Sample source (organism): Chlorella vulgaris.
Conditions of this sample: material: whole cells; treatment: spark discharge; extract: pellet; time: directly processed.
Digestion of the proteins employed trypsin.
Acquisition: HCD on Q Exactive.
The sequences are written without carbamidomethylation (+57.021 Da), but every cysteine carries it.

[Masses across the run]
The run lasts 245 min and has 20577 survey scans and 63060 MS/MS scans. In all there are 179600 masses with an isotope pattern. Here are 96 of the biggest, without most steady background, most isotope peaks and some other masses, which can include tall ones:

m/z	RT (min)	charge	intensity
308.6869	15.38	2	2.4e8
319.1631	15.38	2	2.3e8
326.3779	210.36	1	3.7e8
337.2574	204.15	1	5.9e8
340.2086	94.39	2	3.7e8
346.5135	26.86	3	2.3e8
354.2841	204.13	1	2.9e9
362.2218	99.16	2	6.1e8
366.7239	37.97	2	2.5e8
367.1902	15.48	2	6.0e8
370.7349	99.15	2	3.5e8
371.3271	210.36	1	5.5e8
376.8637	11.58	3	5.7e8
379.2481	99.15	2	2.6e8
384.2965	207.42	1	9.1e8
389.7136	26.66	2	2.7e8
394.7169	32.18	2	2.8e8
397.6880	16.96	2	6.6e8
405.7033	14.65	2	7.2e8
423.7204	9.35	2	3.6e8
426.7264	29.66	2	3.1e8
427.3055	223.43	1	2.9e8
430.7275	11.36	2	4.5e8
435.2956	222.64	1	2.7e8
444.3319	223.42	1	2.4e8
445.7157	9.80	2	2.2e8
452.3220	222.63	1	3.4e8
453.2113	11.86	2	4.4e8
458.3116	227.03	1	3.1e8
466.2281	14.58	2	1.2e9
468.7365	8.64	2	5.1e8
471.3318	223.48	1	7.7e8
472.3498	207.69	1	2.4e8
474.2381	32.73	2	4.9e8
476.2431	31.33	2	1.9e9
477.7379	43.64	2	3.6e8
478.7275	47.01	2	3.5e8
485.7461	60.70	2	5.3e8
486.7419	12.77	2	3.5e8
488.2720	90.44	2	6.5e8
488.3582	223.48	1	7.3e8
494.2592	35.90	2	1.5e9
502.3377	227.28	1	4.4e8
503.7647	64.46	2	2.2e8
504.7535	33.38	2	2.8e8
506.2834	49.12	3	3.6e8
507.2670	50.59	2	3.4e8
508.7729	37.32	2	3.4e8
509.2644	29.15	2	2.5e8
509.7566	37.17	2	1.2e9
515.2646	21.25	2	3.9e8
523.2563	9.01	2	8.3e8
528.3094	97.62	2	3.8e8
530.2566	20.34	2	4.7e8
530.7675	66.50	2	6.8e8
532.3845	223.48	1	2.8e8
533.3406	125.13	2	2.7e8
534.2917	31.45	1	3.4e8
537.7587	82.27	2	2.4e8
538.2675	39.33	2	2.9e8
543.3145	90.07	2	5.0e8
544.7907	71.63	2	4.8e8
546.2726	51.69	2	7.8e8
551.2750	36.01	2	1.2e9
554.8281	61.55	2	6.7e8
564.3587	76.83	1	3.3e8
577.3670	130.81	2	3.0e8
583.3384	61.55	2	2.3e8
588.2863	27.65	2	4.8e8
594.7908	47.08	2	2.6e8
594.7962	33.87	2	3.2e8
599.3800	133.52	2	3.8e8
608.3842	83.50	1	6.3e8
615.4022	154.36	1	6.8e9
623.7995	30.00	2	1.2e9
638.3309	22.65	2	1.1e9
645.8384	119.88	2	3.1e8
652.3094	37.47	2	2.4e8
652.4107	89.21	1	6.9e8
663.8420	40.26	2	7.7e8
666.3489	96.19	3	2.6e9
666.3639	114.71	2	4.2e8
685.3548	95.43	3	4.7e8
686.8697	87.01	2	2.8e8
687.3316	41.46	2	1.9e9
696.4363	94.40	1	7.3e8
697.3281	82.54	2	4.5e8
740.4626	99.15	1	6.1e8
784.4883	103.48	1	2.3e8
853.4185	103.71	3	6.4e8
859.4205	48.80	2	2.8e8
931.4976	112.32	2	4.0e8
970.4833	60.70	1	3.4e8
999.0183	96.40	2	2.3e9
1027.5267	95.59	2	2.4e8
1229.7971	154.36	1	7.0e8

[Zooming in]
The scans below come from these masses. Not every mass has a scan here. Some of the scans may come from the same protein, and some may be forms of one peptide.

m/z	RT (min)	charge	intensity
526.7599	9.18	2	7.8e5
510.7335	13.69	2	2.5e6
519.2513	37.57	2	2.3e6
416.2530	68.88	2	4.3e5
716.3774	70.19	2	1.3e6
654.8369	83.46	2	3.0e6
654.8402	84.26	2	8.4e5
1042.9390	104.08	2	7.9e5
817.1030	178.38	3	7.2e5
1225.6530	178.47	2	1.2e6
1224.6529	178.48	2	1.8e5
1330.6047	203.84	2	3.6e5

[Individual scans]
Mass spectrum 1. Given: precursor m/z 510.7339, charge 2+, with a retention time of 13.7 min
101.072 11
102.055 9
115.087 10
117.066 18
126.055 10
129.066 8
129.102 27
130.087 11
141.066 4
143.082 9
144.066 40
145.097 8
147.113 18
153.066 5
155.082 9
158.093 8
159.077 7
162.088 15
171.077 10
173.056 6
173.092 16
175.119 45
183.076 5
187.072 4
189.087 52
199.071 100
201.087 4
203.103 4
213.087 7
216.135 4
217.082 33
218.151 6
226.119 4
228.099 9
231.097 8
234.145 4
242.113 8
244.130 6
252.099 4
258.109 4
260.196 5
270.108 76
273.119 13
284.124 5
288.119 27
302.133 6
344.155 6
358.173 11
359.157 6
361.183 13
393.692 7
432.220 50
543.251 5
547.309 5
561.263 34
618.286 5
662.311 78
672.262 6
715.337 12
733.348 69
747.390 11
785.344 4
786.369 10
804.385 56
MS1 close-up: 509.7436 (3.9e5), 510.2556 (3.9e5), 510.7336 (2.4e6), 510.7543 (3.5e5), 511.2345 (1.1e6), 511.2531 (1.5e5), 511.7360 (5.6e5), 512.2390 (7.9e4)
Rank 1: DTAATEAADR
Match probability: 99%
From: DNA/RNA-binding protein Alba-like domain-containing protein (D9Q98_010040, A0A9D4TMK7)
Annotation:
102.055 → imm. E
115.087 → int(AA-CO)
143.082 → int(AA)
145.097 → int(TA-CO)
155.082 → int(TA-H2O)
158.093 → y1-NH3
159.077 → int(AD-CO)
173.092 → int(TA)
175.119 → y1
183.076 → int(EA-H2O)
187.072 → int(AD)
189.087 → a2
199.071 → b2-H2O
201.087 → int(EA)
203.103 → int(TE-CO)
213.087 → int(TE-H2O)
217.082 → b2
226.119 → int(TAA-H2O)
231.097 → int(TE)
244.130 → int(TAA)
258.109 → int(AAD)
270.108 → b3-H2O
273.119 → y2-NH3
284.124 → int(ATE-H2O)
288.119 → b3
302.133 → int(ATE)
344.155 → y3-NH3
358.173 → y7-H2O^2
359.157 → b4
361.183 → y3
393.692 → y8-H2O^2
432.220 → y4
543.251 → y5-H2O
561.263 → y5
662.311 → y6
715.337 → y7-H2O
733.348 → y7
786.369 → y8-H2O
804.385 → y8

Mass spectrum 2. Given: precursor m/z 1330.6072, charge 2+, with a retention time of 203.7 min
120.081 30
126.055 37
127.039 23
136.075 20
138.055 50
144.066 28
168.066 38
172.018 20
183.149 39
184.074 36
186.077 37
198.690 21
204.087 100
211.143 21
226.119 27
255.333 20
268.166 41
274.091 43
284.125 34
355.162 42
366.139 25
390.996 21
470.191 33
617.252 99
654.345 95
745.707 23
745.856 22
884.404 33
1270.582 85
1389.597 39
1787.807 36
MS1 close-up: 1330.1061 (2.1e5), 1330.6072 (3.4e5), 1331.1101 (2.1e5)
Rank 1: not identified

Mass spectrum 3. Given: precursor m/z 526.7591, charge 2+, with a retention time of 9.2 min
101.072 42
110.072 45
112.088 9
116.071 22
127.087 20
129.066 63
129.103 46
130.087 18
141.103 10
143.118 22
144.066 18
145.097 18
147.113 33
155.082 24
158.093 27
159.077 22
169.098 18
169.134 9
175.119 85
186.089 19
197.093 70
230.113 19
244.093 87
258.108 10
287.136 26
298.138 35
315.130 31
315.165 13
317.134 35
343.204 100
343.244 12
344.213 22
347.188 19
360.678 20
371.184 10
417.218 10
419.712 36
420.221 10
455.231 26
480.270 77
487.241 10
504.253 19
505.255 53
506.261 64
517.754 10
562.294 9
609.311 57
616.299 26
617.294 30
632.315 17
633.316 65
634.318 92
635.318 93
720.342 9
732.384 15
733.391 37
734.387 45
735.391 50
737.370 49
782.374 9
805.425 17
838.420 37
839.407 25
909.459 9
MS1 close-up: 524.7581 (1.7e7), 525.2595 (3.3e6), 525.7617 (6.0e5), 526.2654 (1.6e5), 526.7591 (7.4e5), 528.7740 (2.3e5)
Rank 1: (ac)-TATQEHPAR
Match probability: 99%
From: DNA/RNA-binding protein Alba-like domain-containing protein (D9Q98_010040, A0A9D4TMK7)
Annotation:
101.072 → imm. Q
110.072 → imm. H
112.088 → imm. R-NH3
116.071 → a1
144.066 → b1
158.093 → y1-NH3
175.119 → y1
197.093 → b2-H2O
298.138 → b3-H2O
360.678 → y6-NH3^2
419.712 → y7^2
455.231 → y8^2
480.270 → y4
517.754 → p-H2O^2
609.311 → y5
720.342 → y6-NH3
737.370 → y6
838.420 → y7
909.459 → y8

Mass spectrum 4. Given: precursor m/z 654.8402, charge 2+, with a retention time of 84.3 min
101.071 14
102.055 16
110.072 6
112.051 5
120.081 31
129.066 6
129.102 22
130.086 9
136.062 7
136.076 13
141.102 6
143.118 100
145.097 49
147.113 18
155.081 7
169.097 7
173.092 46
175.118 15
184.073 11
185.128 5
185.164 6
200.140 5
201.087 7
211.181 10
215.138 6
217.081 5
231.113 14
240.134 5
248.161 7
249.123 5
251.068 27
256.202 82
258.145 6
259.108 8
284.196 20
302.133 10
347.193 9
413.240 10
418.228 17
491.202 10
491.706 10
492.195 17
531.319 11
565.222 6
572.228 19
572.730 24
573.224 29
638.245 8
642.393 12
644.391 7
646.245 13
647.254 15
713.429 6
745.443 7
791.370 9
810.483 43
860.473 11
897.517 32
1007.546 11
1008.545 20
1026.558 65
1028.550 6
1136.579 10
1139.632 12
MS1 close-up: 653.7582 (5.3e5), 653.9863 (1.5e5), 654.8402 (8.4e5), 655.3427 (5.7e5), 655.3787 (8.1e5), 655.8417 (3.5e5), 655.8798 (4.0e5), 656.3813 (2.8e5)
Rank 1: TAEFDTIIAAEK
Match probability: 99%
From: DNA/RNA-binding protein Alba-like domain-containing protein (D9Q98_010040, A0A9D4TMK7)
Annotation:
102.055 → imm. E
120.081 → imm. F
129.102 → y1-H2O
130.086 → y1-NH3
145.097 → a2
147.113 → y1
155.081 → b2-H2O
173.092 → b2
258.145 → y2-H2O
302.133 → b3
347.193 → y3
418.228 → y4
531.319 → y5
644.391 → y6
745.443 → y7
860.473 → y8
1007.546 → y9
1136.579 → y10

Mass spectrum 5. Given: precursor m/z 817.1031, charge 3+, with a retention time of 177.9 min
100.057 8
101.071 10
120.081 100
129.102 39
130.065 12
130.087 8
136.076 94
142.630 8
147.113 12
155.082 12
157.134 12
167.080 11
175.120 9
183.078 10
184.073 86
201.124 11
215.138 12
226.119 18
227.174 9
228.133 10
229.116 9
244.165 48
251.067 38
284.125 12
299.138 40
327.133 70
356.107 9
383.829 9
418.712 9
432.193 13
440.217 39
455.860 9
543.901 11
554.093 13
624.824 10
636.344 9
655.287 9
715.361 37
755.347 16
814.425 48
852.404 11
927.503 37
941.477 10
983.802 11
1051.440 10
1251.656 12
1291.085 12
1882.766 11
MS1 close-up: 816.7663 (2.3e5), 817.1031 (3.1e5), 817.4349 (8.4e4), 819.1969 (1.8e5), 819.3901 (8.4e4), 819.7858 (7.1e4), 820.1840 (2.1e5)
Rank 1: YYILPDSLNLDTLLVDLDQPK at M+1
Match probability: 90%
From: Small nuclear ribonucleoprotein Sm D1 (D9Q98_003607, A0A9D4YYY6)
Annotation:
101.071 → imm. Q
129.102 → y1-H2O
130.087 → y1-NH3
136.076 → imm. Y
147.113 → y1
201.124 → int(SL)
215.138 → int(TL)
226.119 → int(QP)
227.174 → int(IL)
228.133 → int(LN)
229.116 → int(LD)
244.165 → y2
299.138 → a2
327.133 → b2
440.217 → b3
715.361 → y6
814.425 → y7
852.404 → b7
927.503 → y8

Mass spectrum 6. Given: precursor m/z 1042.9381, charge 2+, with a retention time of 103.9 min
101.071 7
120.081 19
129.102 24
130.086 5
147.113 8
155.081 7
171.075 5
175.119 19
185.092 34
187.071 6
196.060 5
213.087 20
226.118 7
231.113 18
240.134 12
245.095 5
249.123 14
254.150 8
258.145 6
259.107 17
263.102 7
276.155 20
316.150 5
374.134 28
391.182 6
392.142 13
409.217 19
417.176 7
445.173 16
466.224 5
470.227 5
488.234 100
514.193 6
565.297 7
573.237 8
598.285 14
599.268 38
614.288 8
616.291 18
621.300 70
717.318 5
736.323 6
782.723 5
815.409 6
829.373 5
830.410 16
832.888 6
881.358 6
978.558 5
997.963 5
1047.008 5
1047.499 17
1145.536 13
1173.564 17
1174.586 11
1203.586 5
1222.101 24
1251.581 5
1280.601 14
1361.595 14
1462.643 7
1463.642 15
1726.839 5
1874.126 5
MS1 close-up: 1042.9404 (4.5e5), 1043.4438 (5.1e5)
Rank 1: EFDACTTDWETIQPDEK
Match probability: 99%
From: Uncharacterized protein (D9Q98_005660, A0A9D4TMD6)
Annotation:
101.071 → imm. Q
120.081 → imm. F
129.102 → y1-H2O
130.086 → y1-NH3
147.113 → y1
185.092 → int(PD-CO)
187.071 → int(DA)
213.087 → int(PD)
226.118 → int(QP)
249.123 → a2
258.145 → y2-H2O
259.107 → b2-H2O
263.102 → int(FD)
276.155 → y2
374.134 → b3-H2O
391.182 → y3
392.142 → b3
417.176 → int(WET)
445.173 → b4-H2O
470.227 → y4-H2O
488.234 → y4
598.285 → y5-H2O
599.268 → y5-NH3
616.291 → y5
830.410 → y7
1145.536 → y9
1361.595 → y11
1462.643 → y12

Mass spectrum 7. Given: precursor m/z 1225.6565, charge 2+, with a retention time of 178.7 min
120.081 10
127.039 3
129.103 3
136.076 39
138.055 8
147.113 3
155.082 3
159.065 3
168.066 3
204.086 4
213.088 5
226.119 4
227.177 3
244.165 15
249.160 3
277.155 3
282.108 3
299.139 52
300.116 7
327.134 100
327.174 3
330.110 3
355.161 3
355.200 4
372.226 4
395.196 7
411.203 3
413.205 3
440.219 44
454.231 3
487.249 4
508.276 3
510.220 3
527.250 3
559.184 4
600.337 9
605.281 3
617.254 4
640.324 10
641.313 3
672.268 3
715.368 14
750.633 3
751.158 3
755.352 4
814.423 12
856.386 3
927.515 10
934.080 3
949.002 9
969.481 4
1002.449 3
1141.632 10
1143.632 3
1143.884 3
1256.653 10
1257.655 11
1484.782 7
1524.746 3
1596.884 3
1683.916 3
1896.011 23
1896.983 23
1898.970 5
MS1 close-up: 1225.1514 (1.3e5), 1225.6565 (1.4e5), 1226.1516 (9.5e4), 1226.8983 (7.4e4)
Rank 1: YYILPDSLNLDTLLVDLDQPK at M+2
Match probability: 95%
Alternatives: YYILPDSLN(deam)LDTLLVDLDQPK at M+1 - 5%
The extra dalton could be deamidation or an isotope peak.
From: Small nuclear ribonucleoprotein Sm D1 (D9Q98_003607, A0A9D4YYY6)
Annotation for the leading candidate:
129.103 → y1-H2O
136.076 → imm. Y
147.113 → y1
213.088 → int(PD)
226.119 → int(QP)
227.177 → int(IL)
244.165 → y2
249.160 → int(YI-CO)
277.155 → int(YI)
299.139 → a2
327.134 → b2
355.200 → y3-NH3
372.226 → y3
413.205 → int(LPDS)
440.219 → b3
454.231 → int(LDQP)
487.249 → y4
600.337 → y5
715.368 → y6
814.423 → y7
927.515 → y8
1141.632 → y10
1256.653 → y11
1257.655 → y11+i
1596.884 → y14
1683.916 → y15
1896.011 → y17

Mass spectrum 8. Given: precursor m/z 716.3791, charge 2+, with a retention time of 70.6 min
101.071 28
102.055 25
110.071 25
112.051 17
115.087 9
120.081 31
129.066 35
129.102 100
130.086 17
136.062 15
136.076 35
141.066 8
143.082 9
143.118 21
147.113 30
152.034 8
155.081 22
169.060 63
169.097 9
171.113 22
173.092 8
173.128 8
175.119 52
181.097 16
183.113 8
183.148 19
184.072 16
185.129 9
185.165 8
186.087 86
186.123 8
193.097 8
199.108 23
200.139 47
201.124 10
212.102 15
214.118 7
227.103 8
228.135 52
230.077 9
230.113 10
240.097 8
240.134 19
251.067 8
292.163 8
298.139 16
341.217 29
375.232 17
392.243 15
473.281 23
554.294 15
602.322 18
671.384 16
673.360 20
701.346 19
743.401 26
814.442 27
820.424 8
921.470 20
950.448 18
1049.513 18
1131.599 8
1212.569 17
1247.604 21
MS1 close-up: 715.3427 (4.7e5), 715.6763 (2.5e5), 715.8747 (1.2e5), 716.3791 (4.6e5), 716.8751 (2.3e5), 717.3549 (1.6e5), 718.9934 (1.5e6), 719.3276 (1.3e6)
Rank 1: GQNPITVAQM(ox)SIR at M+1
Match probability: 98%
From: Small nuclear ribonucleoprotein Sm D1 (D9Q98_003607, A0A9D4YYY6)
Annotation:
101.071 → imm. Q
169.060 → b2-NH3
175.119 → y1
186.087 → b2
375.232 → y3
820.424 → y7
921.470 → y8
1131.599 → y10

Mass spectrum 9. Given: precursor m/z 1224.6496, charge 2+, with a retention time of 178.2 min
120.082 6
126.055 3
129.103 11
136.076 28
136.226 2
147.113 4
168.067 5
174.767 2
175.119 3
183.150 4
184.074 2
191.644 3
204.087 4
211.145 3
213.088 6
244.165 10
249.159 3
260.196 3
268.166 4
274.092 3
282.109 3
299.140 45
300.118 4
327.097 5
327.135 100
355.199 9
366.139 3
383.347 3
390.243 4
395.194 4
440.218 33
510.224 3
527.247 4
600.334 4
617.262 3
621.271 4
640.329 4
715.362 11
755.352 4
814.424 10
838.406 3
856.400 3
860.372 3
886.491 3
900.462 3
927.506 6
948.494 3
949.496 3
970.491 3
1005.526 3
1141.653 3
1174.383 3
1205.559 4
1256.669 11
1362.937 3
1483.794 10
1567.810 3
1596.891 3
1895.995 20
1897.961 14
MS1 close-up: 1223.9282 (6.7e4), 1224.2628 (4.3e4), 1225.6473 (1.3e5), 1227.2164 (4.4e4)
Rank 1: YYILPDSLNLDTLLVDLDQPK
Match probability: 99%
From: Small nuclear ribonucleoprotein Sm D1 (D9Q98_003607, A0A9D4YYY6)
Annotation:
129.103 → y1-H2O
136.076 → imm. Y
147.113 → y1
183.150 → int(LP-CO)
211.145 → int(LP)
213.088 → int(PD)
244.165 → y2
282.109 → int(PDS-H2O)
299.140 → a2
300.118 → int(PDS)
327.135 → b2
355.199 → y3-NH3
440.218 → b3
527.247 → int(PDSLN)
600.334 → y5
640.329 → int(PDSLNL)
715.362 → y6
814.424 → y7
927.506 → y8
948.494 → y17^2
1141.653 → y10
1256.669 → y11
1483.794 → y13
1596.891 → y14
1895.995 → y17

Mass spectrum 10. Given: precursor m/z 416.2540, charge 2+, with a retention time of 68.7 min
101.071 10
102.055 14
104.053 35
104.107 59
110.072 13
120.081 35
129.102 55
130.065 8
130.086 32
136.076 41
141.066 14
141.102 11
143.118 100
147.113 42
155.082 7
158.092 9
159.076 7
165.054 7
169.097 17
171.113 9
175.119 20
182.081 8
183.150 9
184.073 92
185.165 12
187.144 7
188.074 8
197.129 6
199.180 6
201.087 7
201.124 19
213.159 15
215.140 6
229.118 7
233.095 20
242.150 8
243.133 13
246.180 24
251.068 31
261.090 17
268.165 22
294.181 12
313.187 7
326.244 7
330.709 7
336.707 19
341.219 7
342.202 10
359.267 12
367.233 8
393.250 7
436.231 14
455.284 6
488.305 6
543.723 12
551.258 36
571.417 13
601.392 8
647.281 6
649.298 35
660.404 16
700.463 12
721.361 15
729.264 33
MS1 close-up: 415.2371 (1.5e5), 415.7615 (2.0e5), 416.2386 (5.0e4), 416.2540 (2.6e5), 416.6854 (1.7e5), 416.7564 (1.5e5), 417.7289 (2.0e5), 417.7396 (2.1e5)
Rank 1: MEVLLVK
Match probability: 98%
From: DNA/RNA-binding protein Alba-like domain-containing protein (D9Q98_010040, A0A9D4TMK7)
Annotation:
102.055 → imm. E
104.053 → imm. M
129.102 → y1-H2O
130.086 → y1-NH3
147.113 → y1
233.095 → a2
246.180 → y2
261.090 → b2
359.267 → y3
571.417 → y5
700.463 → y6

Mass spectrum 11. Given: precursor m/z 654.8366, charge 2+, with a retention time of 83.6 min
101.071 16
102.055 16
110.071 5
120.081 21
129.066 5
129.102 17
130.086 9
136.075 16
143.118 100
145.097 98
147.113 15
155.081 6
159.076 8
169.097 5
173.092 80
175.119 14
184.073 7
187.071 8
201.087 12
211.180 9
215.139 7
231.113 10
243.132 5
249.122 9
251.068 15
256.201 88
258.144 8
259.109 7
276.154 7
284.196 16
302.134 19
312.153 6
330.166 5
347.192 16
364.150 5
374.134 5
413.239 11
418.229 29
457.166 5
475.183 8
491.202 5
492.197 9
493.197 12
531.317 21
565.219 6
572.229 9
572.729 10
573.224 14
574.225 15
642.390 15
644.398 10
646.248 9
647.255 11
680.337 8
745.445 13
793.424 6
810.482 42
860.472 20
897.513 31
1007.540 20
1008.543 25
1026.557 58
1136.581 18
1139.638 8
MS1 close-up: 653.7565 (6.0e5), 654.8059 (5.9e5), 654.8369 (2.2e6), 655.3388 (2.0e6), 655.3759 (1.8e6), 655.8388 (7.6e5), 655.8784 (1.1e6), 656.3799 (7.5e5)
Same precursor as scan 4. Recurring here: that scan's y3, y4, y5, y6, y7, y8, y9 and y10.
Rank 1: TAEFDTIIAAEK
Match probability: 99%
From: DNA/RNA-binding protein Alba-like domain-containing protein (D9Q98_010040, A0A9D4TMK7)
Annotation:
102.055 → imm. E
120.081 → imm. F
129.102 → y1-H2O
130.086 → y1-NH3
145.097 → a2
147.113 → y1
155.081 → b2-H2O
173.092 → b2
258.144 → y2-H2O
276.154 → y2
302.134 → b3
330.166 → y3-NH3
347.192 → y3
364.150 → int(FDT)
418.229 → y4
531.317 → y5
644.398 → y6
745.445 → y7
860.472 → y8
1007.540 → y9
1008.543 → y9+i
1136.581 → y10

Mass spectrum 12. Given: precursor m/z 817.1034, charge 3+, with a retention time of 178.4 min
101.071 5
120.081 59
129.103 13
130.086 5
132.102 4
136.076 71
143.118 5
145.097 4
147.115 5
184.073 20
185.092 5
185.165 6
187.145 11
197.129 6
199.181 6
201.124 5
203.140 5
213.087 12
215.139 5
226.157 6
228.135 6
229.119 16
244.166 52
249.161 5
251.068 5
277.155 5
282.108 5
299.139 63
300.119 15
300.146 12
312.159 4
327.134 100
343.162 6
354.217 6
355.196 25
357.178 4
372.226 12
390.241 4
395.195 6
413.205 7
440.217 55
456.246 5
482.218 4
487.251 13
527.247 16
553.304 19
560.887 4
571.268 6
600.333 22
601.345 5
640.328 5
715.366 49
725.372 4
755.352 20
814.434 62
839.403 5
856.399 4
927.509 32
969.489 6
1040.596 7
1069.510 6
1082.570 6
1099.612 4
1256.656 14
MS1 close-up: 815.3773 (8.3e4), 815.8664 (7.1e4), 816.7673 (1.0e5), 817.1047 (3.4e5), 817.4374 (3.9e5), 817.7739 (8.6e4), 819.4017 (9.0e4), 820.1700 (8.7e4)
Rank 1: YYILPDSLNLDTLLVDLDQPK at M+1
Match probability: 98%
From: Small nuclear ribonucleoprotein Sm D1 (D9Q98_003607, A0A9D4YYY6)
Annotation:
101.071 → imm. Q
129.103 → y1-H2O
130.086 → y1-NH3
136.076 → imm. Y
147.115 → y1
185.092 → int(PD-CO)
187.145 → int(TL-CO)
197.129 → int(TL-H2O)
201.124 → int(SL)
213.087 → int(PD)
215.139 → int(TL)
226.157 → y2-H2O
228.135 → int(LN)
229.119 → int(LD)
244.166 → y2
249.161 → int(YI-CO)
277.155 → int(YI)
282.108 → int(PDS-H2O)
299.139 → a2
300.119 → int(PDS)
327.134 → b2
343.162 → int(NLD)
354.217 → y3-H2O
355.196 → y3-NH3
357.178 → int(LDQ)
372.226 → y3
390.241 → int(YIL)
413.205 → int(LPDS)
440.217 → b3
456.246 → int(LNLD)
487.251 → y4
527.247 → int(PDSLN)
553.304 → b4
600.333 → y5
640.328 → int(PDSLNL)
715.366 → y6
814.434 → y7
927.509 → y8
1040.596 → y9
1256.656 → y11

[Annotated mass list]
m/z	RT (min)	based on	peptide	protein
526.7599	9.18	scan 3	(ac)-TATQEHPAR	DNA/RNA-binding protein Alba-like domain-containing protein (A0A9D4TMK7)
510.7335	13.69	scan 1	DTAATEAADR	DNA/RNA-binding protein Alba-like domain-containing protein (A0A9D4TMK7)
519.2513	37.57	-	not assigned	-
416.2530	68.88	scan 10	MEVLLVK	DNA/RNA-binding protein Alba-like domain-containing protein (A0A9D4TMK7)
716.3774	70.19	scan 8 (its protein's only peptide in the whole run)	GQNPITVAQM(ox)SIR at M+1	Small nuclear ribonucleoprotein Sm D1 (A0A9D4YYY6) (rests on one peptide)
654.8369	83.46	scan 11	TAEFDTIIAAEK	DNA/RNA-binding protein Alba-like domain-containing protein (A0A9D4TMK7)
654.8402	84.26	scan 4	TAEFDTIIAAEK	DNA/RNA-binding protein Alba-like domain-containing protein (A0A9D4TMK7)
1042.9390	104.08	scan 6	EFDACTTDWETIQPDEK	Uncharacterized protein (A0A9D4TMD6)
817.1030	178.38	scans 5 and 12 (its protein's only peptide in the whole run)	YYILPDSLNLDTLLVDLDQPK at M+1	Small nuclear ribonucleoprotein Sm D1 (A0A9D4YYY6) (rests on one peptide)
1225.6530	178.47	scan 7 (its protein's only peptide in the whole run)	YYILPDSLNLDTLLVDLDQPK at M+2	Small nuclear ribonucleoprotein Sm D1 (A0A9D4YYY6) (rests on one peptide)
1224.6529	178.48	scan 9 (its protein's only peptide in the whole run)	YYILPDSLNLDTLLVDLDQPK	Small nuclear ribonucleoprotein Sm D1 (A0A9D4YYY6) (rests on one peptide)
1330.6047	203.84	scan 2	not assigned	-

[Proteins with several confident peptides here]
- Scans 1, 3, 4, 10 and 11: 4 peptides of DNA/RNA-binding protein Alba-like domain-containing protein (D9Q98_010040, A0A9D4TMK7). These scans cover residues 2-10 and 85-113 of its 164 residues.
- Scans 5, 7, 8, 9 and 12: 2 peptides of Small nuclear ribonucleoprotein Sm D1 (D9Q98_003607, A0A9D4YYY6). These scans cover residues 50-62 and 68-88 of its 116 residues.